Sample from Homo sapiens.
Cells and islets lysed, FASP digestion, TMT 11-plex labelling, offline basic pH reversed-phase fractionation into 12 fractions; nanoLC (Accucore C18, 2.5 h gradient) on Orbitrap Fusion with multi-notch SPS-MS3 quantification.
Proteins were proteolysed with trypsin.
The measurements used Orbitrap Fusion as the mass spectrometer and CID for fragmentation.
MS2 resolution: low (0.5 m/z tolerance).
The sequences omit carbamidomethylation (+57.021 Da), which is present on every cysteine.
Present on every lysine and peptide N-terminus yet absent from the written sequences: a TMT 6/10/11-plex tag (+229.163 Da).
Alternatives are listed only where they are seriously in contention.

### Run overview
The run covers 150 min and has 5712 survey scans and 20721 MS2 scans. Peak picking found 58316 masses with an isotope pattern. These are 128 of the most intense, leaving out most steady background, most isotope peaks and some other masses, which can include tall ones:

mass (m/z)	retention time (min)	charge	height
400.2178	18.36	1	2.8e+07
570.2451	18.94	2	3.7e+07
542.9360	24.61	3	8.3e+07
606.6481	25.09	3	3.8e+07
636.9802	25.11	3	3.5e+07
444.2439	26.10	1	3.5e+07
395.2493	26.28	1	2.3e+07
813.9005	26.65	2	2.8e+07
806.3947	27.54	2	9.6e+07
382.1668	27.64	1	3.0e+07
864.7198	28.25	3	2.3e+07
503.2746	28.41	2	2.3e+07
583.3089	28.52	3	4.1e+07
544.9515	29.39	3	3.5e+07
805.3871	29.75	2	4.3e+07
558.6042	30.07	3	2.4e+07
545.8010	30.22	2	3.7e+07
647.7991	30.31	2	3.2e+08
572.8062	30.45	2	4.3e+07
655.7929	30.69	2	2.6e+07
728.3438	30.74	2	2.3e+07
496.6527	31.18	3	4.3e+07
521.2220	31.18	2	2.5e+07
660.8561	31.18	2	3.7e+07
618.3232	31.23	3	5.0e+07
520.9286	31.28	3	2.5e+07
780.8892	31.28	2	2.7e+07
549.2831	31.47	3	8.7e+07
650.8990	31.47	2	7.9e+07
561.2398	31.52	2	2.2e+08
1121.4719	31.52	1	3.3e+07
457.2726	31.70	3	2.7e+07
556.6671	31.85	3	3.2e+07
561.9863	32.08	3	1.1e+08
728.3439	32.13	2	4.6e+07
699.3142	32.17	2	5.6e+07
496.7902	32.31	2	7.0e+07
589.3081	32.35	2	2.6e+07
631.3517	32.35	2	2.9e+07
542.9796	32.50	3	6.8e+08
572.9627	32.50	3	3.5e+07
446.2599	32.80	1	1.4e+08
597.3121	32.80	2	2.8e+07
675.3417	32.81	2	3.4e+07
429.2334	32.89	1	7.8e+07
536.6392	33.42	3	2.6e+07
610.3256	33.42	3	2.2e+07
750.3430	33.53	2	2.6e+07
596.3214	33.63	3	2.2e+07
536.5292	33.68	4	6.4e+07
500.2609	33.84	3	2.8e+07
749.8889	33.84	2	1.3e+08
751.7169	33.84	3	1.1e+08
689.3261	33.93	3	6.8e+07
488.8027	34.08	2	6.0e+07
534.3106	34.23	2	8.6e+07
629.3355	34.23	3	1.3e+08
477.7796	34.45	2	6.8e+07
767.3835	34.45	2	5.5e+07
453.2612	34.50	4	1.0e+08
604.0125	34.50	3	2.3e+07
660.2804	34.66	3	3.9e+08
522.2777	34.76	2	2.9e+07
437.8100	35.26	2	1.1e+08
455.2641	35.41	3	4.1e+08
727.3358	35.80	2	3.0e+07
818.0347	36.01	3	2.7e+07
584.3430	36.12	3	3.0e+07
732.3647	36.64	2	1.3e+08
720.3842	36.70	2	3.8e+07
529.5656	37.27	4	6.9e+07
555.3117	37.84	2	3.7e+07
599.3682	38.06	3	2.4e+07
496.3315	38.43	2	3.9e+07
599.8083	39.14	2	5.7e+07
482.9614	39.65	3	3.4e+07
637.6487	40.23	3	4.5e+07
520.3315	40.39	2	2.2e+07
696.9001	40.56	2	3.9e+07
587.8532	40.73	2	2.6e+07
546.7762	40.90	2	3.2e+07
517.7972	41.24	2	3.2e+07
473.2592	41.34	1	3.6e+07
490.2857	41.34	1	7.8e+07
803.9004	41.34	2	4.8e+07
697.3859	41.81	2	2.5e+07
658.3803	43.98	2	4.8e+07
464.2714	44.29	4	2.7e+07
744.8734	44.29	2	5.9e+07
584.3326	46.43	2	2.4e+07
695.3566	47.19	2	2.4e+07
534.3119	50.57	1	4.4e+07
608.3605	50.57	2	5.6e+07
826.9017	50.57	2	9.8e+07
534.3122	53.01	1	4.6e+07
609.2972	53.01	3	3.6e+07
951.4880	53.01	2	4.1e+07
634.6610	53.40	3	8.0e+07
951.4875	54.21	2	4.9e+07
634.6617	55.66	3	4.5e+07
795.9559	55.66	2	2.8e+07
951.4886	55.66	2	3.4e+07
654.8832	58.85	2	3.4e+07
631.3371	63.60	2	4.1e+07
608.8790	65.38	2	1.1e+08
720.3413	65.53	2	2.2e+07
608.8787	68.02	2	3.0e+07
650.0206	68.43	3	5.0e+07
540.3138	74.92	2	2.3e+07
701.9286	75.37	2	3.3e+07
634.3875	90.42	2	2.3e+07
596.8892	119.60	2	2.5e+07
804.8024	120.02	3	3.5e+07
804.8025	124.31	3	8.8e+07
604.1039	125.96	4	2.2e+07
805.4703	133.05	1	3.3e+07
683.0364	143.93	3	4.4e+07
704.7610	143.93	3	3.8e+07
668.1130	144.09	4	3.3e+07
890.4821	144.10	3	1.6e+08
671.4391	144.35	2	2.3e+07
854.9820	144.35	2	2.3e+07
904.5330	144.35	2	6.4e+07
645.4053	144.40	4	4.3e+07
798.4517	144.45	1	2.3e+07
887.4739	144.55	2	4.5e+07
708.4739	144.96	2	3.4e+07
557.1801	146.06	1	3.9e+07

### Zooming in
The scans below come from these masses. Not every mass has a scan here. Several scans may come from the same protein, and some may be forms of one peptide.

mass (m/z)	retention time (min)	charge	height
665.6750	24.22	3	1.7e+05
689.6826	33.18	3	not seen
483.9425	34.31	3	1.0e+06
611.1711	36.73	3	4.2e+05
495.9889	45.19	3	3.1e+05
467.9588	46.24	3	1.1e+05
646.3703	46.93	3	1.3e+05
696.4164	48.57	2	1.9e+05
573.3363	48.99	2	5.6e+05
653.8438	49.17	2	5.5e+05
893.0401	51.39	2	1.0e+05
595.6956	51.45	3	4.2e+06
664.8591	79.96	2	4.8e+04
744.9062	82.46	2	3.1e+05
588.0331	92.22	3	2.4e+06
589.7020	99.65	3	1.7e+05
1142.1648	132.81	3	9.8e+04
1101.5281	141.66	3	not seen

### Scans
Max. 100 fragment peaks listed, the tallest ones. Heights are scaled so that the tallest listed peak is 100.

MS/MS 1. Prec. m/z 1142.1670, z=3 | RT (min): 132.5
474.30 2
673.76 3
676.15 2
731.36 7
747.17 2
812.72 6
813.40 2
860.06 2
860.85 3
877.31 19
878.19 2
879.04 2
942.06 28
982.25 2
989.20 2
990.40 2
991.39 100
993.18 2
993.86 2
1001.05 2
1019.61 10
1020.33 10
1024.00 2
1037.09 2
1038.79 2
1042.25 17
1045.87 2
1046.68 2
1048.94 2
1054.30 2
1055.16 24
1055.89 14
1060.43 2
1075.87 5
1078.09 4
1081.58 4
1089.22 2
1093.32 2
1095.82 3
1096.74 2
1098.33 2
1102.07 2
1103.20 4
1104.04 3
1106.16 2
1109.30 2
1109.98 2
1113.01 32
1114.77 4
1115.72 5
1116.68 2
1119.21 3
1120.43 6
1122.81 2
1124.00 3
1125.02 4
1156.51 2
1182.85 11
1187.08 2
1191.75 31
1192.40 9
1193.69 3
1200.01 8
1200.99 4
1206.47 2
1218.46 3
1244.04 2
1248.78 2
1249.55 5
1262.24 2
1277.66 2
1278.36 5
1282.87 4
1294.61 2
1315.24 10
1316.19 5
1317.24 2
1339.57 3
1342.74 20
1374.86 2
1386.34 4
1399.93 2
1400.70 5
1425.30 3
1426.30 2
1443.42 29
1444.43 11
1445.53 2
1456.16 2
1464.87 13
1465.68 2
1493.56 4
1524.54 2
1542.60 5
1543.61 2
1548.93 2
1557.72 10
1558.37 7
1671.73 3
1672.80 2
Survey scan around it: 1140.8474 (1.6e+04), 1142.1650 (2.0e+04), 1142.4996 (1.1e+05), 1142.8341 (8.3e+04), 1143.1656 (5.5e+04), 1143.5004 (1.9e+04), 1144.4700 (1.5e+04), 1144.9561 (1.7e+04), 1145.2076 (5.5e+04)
Peaks accounted for: 673.76 -> b8 2+; 731.36 -> b9 2+; 877.31 -> b11 2+; 942.06 -> b12 2+; 991.39 -> b13 2+; 1019.61 -> b14 2+; 1042.25 -> y9; 1055.16 -> b15 2+; 1113.01 -> b16 2+ or y10; 1156.51 -> b17 2+; 1182.85 -> b18-H2O 2+; 1191.75 -> b18 2+; 1218.46 -> y20 2+; 1249.55 -> b19 2+; 1282.87 -> y21 2+; 1315.24 -> y12; 1316.19 -> y12 iso1; 1339.57 -> y22 2+; 1342.74 -> b21 2+; 1386.34 -> y13; 1399.93 -> b22 2+; 1443.42 -> y14; 1444.43 -> y14 iso1; 1464.87 -> b23 2+; 1557.72 -> b25 2+
Match: EDMAALEKDYEEVGADSADGEDEGEEY, probability 0.99

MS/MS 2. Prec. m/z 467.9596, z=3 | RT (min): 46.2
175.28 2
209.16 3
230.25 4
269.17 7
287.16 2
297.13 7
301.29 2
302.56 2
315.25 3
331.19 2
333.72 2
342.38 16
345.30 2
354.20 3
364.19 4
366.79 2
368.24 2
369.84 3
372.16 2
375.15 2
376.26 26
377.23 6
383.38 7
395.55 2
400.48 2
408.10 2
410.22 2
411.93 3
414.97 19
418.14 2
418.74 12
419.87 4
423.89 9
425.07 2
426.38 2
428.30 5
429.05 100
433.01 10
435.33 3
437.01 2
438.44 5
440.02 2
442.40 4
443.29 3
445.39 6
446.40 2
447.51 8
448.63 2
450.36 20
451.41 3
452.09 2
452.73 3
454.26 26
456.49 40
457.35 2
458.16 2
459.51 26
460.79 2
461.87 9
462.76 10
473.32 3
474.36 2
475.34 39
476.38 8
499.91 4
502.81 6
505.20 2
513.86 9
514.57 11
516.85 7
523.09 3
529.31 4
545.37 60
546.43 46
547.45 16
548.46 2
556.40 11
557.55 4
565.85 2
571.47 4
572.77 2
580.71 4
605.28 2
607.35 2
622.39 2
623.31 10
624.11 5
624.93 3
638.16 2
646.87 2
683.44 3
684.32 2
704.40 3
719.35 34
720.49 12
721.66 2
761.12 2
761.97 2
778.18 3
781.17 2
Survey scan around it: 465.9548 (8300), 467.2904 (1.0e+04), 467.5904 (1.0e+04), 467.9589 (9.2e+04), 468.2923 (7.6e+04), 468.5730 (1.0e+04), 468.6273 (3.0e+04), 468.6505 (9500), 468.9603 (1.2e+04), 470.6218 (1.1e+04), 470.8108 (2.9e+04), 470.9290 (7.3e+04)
Peaks accounted for: 342.38 -> y4 2+; 376.26 -> y1; 377.23 -> y1 iso1; 423.89 -> y5 2+; 429.05 -> b5 2+; 475.34 -> y2; 476.38 -> y2 iso1; 513.86 -> b7 2+; 546.43 -> y3; 547.45 -> y3 iso1; 556.40 -> b3; 557.55 -> b3 iso1; 683.44 -> y4; 719.35 -> b4; 720.49 -> b4 iso1
Match: NVIYHAVK, probability 0.98

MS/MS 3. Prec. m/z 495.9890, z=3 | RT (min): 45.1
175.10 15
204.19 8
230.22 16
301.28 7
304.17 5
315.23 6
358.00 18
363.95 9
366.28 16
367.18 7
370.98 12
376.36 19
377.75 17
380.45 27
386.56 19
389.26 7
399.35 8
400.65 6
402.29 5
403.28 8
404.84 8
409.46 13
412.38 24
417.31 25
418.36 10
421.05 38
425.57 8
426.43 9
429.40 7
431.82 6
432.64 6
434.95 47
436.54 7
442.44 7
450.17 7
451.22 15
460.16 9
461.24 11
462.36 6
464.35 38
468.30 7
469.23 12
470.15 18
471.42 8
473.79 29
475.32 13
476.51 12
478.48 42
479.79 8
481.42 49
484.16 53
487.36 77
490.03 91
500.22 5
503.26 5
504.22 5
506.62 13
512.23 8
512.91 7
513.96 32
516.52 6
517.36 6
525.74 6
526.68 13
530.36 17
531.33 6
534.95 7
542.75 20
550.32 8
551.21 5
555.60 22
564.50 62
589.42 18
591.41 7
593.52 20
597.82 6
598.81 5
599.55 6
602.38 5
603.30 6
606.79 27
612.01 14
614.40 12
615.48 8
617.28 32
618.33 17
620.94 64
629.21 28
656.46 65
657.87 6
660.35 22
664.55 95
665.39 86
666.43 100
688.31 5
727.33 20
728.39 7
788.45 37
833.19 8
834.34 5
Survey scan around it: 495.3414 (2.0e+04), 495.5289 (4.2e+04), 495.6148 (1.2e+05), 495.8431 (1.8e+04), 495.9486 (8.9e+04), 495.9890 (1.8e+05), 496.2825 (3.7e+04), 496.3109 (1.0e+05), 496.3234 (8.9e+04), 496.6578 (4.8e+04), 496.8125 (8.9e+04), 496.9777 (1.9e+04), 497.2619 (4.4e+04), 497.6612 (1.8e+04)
Peaks accounted for: 175.10 -> y1; 301.28 -> b1; 380.45 -> b3 2+; 402.29 -> b2; 460.16 -> y4; 464.35 -> b5 2+; 490.03 -> precursor-H2O 3+; 513.96 -> b6 2+; 542.75 -> y8 2+; 564.50 -> b7 2+; 593.52 -> y9 2+; 620.94 -> b8 2+; 656.46 -> b9 2+; 727.33 -> y7; 728.39 -> y7 iso1
Match: ATKPAVTLAR, probability 0.99

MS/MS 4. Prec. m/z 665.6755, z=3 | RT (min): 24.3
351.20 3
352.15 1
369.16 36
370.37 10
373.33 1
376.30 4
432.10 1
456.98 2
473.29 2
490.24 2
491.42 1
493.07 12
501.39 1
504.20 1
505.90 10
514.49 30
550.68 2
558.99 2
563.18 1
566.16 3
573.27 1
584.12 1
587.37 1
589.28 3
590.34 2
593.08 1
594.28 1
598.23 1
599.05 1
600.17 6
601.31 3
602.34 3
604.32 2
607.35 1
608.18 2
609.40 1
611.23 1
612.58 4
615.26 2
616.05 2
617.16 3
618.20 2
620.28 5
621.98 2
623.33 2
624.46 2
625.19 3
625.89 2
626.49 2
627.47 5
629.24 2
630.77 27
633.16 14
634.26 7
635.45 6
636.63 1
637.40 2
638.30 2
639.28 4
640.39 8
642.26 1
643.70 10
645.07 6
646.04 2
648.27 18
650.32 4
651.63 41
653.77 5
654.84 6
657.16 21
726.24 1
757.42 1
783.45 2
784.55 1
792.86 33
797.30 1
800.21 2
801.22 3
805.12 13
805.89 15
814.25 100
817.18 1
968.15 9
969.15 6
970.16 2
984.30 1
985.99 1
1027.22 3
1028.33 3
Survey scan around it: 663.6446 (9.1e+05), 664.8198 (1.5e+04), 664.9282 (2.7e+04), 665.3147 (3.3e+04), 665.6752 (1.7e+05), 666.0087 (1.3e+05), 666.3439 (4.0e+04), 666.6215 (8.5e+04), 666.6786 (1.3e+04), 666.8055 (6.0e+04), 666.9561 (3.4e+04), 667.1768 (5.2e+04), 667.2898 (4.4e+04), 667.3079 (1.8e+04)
Peaks accounted for: no assignments
Match: unknown

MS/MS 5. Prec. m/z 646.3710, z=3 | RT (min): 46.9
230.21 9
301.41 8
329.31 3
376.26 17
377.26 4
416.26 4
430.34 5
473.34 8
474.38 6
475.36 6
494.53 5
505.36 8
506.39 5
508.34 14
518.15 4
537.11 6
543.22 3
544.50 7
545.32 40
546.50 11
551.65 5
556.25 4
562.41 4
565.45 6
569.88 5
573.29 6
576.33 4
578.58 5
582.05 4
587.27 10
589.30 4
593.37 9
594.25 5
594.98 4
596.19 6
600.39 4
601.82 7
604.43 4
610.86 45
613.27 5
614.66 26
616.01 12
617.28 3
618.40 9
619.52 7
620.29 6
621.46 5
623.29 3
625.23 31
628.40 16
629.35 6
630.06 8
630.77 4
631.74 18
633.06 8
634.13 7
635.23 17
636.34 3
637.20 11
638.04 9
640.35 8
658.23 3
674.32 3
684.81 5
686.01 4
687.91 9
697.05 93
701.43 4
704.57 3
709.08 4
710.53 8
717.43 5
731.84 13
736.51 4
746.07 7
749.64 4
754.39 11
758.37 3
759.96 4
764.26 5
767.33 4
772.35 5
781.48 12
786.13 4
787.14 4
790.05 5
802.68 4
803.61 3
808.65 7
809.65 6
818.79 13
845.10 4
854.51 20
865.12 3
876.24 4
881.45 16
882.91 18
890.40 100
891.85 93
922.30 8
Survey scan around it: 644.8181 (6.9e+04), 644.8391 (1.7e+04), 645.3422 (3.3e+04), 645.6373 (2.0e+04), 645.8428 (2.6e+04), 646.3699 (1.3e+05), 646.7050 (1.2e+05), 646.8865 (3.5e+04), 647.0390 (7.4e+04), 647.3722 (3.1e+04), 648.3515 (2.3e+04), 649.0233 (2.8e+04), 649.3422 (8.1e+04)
Peaks accounted for: 376.26 -> y1; 377.26 -> y1 iso1; 430.34 -> b2; 475.36 -> y2; 508.34 -> b5 2+; 545.32 -> b3; 546.50 -> b3 iso1; 587.27 -> b7 2+; 618.40 -> y3-NH3; 635.23 -> y3; 636.34 -> y3 iso1; 687.91 -> y8-H2O 2+; 697.05 -> y8 2+; 731.84 -> b9 2+; 754.39 -> y9 2+; 781.48 -> b10 2+; 818.79 -> y10 2+
Match: AEDIKGTECVK, probability 0.99

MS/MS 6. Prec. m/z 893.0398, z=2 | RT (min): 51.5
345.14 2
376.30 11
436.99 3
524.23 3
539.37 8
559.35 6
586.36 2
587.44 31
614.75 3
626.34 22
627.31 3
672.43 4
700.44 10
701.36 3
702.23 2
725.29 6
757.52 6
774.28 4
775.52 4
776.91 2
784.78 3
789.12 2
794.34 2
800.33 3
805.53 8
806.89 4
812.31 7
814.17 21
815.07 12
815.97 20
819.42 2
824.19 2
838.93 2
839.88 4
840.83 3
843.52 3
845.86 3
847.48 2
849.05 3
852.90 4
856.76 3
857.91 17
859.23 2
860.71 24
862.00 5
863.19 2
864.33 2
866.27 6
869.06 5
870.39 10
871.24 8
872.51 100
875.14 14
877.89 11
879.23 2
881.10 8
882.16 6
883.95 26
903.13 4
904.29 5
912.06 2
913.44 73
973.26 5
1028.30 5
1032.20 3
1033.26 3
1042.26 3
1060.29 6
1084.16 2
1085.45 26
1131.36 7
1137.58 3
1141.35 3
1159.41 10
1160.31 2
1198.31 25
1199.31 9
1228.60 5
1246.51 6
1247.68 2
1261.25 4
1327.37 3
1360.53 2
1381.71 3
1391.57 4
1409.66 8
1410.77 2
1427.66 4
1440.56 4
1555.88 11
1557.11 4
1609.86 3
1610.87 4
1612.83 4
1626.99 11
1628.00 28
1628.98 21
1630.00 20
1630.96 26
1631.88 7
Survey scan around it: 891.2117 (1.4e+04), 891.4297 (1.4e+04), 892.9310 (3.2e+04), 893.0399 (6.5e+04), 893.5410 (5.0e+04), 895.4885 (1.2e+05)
Peaks accounted for: 376.30 -> y1; 539.37 -> y2; 559.35 -> a1; 587.44 -> b1; 626.34 -> y3; 627.31 -> y3 iso1; 672.43 -> a2; 700.44 -> b2; 701.36 -> b2 iso1; 725.29 -> y4; 757.52 -> b3; 794.34 -> y5-H2O; 812.31 -> y5; 872.51 -> b4; 883.95 -> precursor-H2O 2+; 913.44 -> y6; 1085.45 -> y8; 1228.60 -> b8-H2O; 1381.71 -> a9; 1409.66 -> b9; 1410.77 -> b9 iso1
Match: KIGDTSVSYK, probability 0.99

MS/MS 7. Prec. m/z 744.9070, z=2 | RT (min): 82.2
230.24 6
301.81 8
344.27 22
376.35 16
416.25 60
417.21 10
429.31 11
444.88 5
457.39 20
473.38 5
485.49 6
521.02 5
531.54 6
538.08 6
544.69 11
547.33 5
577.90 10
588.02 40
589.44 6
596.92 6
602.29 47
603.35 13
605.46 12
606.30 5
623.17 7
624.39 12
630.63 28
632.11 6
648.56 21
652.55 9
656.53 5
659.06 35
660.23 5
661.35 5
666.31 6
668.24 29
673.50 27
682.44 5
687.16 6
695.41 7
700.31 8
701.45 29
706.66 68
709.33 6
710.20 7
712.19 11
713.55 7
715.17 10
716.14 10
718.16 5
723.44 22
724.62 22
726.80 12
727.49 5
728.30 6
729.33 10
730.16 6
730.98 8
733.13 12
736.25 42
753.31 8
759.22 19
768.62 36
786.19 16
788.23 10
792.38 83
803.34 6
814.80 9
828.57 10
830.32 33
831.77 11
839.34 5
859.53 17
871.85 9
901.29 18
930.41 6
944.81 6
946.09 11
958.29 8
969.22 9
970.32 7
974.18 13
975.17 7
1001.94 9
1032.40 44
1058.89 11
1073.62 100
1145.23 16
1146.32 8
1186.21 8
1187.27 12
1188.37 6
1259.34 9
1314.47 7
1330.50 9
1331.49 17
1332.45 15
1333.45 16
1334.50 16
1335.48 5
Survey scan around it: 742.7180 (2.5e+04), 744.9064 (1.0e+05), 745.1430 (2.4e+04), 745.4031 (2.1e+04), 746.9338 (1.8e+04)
Peaks accounted for: 344.27 -> b1; 416.25 -> y4; 417.21 -> y4 iso1; 429.31 -> a2; 457.39 -> b2; 588.02 -> b3; 659.06 -> y6; 660.23 -> y6 iso1; 673.50 -> a4; 701.45 -> b4; 736.25 -> precursor-H2O 2+; 788.23 -> y7; 830.32 -> b5; 901.29 -> y8; 958.29 -> b6; 1032.40 -> y9; 1073.62 -> b7; 1314.47 -> b10
Match: NIMLEQDIAGR, probability 0.99

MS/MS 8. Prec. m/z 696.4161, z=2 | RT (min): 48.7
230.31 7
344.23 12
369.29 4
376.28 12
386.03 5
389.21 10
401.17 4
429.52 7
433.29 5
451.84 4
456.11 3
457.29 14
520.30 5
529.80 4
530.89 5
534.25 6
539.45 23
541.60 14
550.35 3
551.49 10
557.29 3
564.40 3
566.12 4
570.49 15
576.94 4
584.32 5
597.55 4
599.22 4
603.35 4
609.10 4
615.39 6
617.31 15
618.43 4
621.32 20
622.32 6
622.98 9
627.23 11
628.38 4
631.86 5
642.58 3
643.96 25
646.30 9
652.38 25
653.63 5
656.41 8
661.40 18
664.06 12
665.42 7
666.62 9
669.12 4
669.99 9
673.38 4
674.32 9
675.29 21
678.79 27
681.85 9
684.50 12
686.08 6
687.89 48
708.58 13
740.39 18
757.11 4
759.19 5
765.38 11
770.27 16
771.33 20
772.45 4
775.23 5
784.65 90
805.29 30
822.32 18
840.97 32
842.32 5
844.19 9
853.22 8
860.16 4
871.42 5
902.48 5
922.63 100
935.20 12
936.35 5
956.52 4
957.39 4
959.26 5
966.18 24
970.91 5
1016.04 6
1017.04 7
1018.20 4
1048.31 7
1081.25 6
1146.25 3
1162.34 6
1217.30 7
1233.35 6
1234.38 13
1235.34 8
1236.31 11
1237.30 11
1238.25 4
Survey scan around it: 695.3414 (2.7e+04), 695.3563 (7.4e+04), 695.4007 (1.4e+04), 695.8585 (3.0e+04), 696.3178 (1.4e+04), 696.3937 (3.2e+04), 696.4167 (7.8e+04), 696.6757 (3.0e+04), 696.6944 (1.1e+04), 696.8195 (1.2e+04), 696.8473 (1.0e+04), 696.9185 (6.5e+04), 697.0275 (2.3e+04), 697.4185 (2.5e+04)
Peaks accounted for: 344.23 -> b1; 376.28 -> y1; 433.29 -> y2; 457.29 -> b2; 534.25 -> y3; 570.49 -> b3; 603.35 -> y4-H2O; 621.32 -> y4; 622.32 -> y4 iso1; 684.50 -> b4; 687.89 -> precursor-H2O 2+; 708.58 -> y5; 771.33 -> b5; 772.45 -> b5 iso1; 822.32 -> y6
Match: NLLNSSTGK, probability 0.99

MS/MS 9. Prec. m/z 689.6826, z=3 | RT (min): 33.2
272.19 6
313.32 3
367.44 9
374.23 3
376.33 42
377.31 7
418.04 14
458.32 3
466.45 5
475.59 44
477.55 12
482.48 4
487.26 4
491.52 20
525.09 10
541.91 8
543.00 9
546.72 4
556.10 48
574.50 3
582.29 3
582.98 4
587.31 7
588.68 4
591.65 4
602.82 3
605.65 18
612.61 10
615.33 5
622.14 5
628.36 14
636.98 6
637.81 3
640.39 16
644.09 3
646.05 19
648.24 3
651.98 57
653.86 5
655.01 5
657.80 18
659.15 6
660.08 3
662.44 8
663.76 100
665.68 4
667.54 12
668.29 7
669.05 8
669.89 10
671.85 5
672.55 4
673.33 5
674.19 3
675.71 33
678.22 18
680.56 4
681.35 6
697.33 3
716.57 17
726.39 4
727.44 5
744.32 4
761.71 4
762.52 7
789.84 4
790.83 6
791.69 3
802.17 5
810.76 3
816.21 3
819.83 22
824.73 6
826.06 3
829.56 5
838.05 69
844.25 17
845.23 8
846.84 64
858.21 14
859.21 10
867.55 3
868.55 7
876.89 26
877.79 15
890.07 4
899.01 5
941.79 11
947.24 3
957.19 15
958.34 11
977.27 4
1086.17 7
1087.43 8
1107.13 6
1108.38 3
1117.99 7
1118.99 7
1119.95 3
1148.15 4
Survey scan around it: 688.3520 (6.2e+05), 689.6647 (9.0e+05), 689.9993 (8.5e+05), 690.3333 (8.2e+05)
Peaks accounted for: 487.26 -> y4; 491.52 -> b6 2+; 556.10 -> b7 2+; 587.31 -> b3; 605.65 -> b8 2+; 612.61 -> y10 2+; 615.33 -> y5; 744.32 -> y6; 844.25 -> b5; 845.23 -> b5 iso1; 858.21 -> y7; 957.19 -> y8; 958.34 -> y8 iso1
Match: EVEEQHEVNEQLQAR, probability 0.99

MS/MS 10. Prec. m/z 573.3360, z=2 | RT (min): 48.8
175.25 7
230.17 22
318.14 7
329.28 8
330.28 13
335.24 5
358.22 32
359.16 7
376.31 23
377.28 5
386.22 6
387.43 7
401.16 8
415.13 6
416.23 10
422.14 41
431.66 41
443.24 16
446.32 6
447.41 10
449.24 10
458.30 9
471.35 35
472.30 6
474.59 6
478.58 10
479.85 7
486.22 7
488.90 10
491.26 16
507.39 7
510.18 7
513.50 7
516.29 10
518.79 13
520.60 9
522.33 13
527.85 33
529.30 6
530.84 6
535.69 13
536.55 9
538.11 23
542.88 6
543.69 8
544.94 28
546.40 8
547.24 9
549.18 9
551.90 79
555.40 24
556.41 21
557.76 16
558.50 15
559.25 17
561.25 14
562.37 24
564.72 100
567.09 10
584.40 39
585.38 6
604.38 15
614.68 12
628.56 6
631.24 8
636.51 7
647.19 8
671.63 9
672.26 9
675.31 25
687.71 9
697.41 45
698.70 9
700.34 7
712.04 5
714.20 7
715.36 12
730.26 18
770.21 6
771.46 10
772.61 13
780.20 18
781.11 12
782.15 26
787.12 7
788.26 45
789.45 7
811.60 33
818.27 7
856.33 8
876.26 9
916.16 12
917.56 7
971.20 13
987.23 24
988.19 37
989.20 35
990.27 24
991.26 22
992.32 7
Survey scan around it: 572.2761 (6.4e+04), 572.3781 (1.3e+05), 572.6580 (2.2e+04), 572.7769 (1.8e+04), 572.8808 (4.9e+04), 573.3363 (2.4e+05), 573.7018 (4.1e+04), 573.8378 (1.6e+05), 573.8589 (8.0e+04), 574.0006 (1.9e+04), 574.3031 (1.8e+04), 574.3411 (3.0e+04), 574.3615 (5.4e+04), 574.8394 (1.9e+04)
Peaks accounted for: 175.25 -> y1; 318.14 -> y2-NH3; 330.28 -> a1; 335.24 -> y2; 358.22 -> b1; 359.16 -> b1 iso1; 443.24 -> a2; 449.24 -> y3; 471.35 -> b2; 472.30 -> b2 iso1; 562.37 -> y4; 564.72 -> precursor-H2O 2+; 584.40 -> b3; 585.38 -> b3 iso1; 675.31 -> y5; 697.41 -> b4; 771.46 -> y6-NH3; 788.26 -> y6; 789.45 -> y6 iso1; 811.60 -> b5
Match: QLLLNCR, probability 0.99

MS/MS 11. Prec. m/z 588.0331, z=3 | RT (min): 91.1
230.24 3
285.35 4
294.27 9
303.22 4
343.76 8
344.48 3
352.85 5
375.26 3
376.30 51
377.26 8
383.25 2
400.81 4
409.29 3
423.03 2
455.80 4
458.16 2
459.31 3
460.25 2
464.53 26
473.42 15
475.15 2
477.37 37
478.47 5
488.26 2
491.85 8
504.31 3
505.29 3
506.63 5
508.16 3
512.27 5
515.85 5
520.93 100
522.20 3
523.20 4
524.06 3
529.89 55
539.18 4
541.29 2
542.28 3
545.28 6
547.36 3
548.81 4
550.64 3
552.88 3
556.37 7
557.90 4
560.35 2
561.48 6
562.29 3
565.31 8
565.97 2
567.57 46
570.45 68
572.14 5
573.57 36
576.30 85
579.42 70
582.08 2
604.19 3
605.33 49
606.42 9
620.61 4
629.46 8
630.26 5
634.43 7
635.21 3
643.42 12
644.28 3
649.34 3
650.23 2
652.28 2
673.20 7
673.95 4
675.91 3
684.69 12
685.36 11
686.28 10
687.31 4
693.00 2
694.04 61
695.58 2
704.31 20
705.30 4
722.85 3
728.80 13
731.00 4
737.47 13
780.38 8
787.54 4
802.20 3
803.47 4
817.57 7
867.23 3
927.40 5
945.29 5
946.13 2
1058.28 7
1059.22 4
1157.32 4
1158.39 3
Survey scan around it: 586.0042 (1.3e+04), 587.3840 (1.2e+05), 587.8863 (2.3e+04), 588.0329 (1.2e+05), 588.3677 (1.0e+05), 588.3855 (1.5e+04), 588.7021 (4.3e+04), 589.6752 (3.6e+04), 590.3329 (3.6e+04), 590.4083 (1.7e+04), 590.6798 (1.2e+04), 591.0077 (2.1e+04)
Peaks accounted for: 343.76 -> y4-H2O 2+; 376.30 -> y1; 377.26 -> y1 iso1; 473.42 -> b4 2+; 477.37 -> y2; 478.47 -> y2 iso1; 520.93 -> b5-H2O 2+; 529.89 -> b5 2+; 643.42 -> b7 2+; 685.36 -> b8-NH3 2+ or b8-H2O 2+; 694.04 -> b8 2+; 704.31 -> y4; 705.30 -> y4 iso1; 817.57 -> y5
Match: NKEDLRATK, probability 0.45

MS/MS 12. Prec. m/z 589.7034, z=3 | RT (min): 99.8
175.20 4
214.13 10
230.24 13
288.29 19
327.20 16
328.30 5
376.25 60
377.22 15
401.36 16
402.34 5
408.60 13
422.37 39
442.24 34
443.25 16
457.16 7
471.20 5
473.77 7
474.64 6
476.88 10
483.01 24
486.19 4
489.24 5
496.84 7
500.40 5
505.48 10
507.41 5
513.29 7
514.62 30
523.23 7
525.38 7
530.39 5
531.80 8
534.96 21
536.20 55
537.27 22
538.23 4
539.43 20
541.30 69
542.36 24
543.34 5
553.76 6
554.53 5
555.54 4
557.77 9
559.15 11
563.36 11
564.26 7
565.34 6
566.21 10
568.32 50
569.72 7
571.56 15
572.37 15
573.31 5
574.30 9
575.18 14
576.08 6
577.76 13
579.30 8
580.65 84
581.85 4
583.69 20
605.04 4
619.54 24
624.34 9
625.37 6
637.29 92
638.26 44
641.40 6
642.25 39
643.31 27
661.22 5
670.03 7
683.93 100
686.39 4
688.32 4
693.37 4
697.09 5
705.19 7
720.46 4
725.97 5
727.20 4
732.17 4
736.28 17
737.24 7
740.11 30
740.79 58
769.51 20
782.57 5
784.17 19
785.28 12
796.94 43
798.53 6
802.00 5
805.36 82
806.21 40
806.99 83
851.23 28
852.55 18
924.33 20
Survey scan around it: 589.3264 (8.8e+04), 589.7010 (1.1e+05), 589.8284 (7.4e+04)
Peaks accounted for: 288.29 -> y2; 401.36 -> y3; 402.34 -> y3 iso1; 422.37 -> b4 2+; 486.19 -> b3; 505.48 -> b6-H2O 2+; 514.62 -> b6 2+; 530.39 -> y4; 583.69 -> precursor-H2O 3+; 619.54 -> b8 2+; 641.40 -> y9 2+; 683.93 -> b9 2+; 740.79 -> y11 2+ or b10 2+; 796.94 -> b11 2+; 924.33 -> y8
Match: GAQKPSPLELIR, probability 0.99

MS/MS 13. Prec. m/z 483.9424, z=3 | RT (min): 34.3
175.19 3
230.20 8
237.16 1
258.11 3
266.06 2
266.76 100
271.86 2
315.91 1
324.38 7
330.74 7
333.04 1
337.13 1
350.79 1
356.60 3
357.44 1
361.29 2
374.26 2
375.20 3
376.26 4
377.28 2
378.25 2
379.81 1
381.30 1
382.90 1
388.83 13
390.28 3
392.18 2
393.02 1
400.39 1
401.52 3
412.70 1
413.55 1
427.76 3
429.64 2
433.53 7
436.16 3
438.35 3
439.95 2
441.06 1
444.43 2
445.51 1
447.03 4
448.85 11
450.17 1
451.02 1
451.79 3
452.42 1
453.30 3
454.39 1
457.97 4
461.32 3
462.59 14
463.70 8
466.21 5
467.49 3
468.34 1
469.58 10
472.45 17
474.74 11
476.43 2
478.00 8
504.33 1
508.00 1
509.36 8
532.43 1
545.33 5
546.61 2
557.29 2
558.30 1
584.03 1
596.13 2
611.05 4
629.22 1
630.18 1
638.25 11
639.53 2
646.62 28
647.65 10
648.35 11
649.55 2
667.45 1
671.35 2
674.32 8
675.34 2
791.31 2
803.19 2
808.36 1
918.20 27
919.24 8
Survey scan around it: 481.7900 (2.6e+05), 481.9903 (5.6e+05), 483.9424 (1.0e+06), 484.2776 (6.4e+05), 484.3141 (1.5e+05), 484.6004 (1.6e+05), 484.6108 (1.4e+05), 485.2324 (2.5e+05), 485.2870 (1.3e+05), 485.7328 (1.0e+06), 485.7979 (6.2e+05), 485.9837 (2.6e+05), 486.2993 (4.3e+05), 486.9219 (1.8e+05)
Peaks accounted for: 175.19 -> y1; 266.76 -> y2 2+; 388.83 -> y4 2+; 453.30 -> y5 2+; 638.25 -> b7 2+; 674.32 -> b4; 675.34 -> b4 iso1; 918.20 -> b6; 919.24 -> b6 iso1
Match: MLAEEDKR, probability 0.98

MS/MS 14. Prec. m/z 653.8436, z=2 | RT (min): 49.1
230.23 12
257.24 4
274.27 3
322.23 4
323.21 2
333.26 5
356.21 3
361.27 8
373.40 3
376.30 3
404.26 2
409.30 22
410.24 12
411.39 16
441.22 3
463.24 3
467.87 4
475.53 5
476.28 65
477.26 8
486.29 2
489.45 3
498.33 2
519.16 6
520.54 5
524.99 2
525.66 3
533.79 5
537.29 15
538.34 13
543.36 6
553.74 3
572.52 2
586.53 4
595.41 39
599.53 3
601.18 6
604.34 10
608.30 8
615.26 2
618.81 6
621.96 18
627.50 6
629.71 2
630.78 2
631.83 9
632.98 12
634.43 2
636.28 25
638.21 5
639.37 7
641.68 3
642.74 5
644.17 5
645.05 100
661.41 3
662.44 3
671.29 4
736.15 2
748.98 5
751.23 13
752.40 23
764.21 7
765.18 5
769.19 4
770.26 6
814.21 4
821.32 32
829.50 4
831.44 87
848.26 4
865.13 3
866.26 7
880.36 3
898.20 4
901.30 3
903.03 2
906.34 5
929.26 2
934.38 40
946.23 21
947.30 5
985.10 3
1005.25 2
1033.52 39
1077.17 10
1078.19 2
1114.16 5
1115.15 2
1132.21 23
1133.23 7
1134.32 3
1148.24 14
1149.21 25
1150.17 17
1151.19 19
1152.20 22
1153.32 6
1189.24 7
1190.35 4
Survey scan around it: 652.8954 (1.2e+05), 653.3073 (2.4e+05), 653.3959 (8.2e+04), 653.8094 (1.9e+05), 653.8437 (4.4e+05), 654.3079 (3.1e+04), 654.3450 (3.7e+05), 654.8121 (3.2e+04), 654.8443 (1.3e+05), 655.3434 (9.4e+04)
Peaks accounted for: 274.27 -> y2; 333.26 -> a1; 356.21 -> y3-NH3; 361.27 -> b1; 476.28 -> b2; 477.26 -> b2 iso1; 486.29 -> y4; 543.36 -> y5; 608.30 -> a3; 636.28 -> b3; 645.05 -> precursor-H2O 2+; 821.32 -> b5; 831.44 -> y7; 934.38 -> b6; 1033.52 -> b7
Match: MDCQGLVVR, probability 0.99

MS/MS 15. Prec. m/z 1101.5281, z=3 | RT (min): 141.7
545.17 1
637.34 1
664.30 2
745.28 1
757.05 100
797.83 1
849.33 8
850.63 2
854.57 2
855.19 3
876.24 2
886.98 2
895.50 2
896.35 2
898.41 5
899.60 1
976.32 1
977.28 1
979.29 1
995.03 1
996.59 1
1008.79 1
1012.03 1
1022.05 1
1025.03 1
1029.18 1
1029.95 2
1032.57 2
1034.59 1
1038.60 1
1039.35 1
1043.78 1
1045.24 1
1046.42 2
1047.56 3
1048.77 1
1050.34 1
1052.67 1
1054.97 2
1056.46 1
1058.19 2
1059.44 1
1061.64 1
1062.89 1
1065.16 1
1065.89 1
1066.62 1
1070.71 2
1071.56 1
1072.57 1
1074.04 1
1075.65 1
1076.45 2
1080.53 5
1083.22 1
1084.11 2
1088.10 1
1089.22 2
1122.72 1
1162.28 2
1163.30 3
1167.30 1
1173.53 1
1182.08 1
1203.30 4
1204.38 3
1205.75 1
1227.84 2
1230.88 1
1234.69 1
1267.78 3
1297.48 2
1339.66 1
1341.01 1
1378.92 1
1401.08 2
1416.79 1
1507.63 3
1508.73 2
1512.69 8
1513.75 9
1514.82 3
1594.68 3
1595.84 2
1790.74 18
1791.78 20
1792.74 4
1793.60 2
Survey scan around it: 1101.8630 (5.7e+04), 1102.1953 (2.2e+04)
Peaks accounted for: 757.05 -> y11 2+; 849.33 -> y5; 855.19 -> y13 2+; 886.98 -> b14-H2O 2+; 896.35 -> b14 2+; 898.41 -> y14 2+; 1507.63 -> b11; 1508.73 -> b11 iso1; 1512.69 -> y11; 1513.75 -> y11 iso1; 1594.68 -> b12; 1595.84 -> b12 iso1; 1790.74 -> b14; 1791.78 -> b14 iso1
Match: DISPEDYIDTESPVPPDPEQPDCTK, probability 0.90

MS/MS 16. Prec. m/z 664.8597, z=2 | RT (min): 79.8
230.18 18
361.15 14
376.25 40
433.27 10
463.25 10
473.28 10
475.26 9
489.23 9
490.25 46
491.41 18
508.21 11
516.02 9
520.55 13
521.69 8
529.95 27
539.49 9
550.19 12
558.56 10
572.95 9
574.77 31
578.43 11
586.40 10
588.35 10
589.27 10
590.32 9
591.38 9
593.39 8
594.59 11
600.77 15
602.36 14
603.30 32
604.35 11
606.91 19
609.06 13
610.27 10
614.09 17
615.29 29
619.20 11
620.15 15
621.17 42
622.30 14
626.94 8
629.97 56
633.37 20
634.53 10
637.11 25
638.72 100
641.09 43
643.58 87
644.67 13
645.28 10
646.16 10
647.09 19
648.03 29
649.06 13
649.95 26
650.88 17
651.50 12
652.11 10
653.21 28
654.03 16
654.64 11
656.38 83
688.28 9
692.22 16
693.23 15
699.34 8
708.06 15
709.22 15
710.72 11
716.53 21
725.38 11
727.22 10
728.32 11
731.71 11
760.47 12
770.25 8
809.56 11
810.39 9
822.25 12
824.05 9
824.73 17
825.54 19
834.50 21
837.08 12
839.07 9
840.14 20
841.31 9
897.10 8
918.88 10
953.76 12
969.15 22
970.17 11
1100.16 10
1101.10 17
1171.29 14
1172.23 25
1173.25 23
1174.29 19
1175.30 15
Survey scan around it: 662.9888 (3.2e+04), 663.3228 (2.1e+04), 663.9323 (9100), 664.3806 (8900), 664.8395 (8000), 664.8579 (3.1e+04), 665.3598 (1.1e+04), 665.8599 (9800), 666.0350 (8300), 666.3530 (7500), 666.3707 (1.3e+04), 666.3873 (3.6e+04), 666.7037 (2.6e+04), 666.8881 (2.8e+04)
Peaks accounted for: 361.15 -> b1; 376.25 -> y1; 433.27 -> y2; 490.25 -> y3; 491.41 -> y3 iso1; 508.21 -> b2; 619.20 -> b3-H2O; 621.17 -> y4; 622.30 -> y4 iso1; 637.11 -> b3; 692.22 -> y5
Match: MFEAMGGK, probability 0.99

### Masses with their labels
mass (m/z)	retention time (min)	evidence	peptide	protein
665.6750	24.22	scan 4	no label	-
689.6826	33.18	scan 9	EVEEQHEVNEQLQAR	CGN
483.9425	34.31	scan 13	MLAEEDKR	GOLGA4
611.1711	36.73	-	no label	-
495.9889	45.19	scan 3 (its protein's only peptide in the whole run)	ATKPAVTLAR	RBM19 (rests on one peptide)
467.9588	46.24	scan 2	NVIYHAVK	KDM3A
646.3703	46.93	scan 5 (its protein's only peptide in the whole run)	AEDIKGTECVK	ZFR (rests on one peptide)
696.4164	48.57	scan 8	NLLNSSTGK	KDM3A
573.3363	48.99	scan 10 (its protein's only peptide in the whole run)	QLLLNCR	FBXO6 (or a close relative) (rests on one peptide)
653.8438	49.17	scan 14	MDCQGLVVR	SH3BP4
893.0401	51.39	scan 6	KIGDTSVSYK	LMNB1
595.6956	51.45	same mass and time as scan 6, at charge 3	KIGDTSVSYK	LMNB1
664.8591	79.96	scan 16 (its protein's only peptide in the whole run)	MFEAMGGK	UNC13B (or a close relative) (rests on one peptide)
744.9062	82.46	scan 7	NIMLEQDIAGR	DST
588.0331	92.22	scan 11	NKEDLRATK (only a guess)	CGN, if the peptide is right
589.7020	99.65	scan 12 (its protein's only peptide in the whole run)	GAQKPSPLELIR	KIAA1191 (rests on one peptide)
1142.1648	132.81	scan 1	EDMAALEKDYEEVGADSADGEDEGEEY	TUBA1C
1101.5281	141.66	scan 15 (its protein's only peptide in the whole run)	DISPEDYIDTESPVPPDPEQPDCTK	TTC17 (rests on one peptide)

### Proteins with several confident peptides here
- Scans 2 and 8: 2 peptides of Lysine-specific demethylase 3A (KDM3A, Q9Y4C1). These scans cover residues 887-895 and 1298-1305 of its 1321 residues.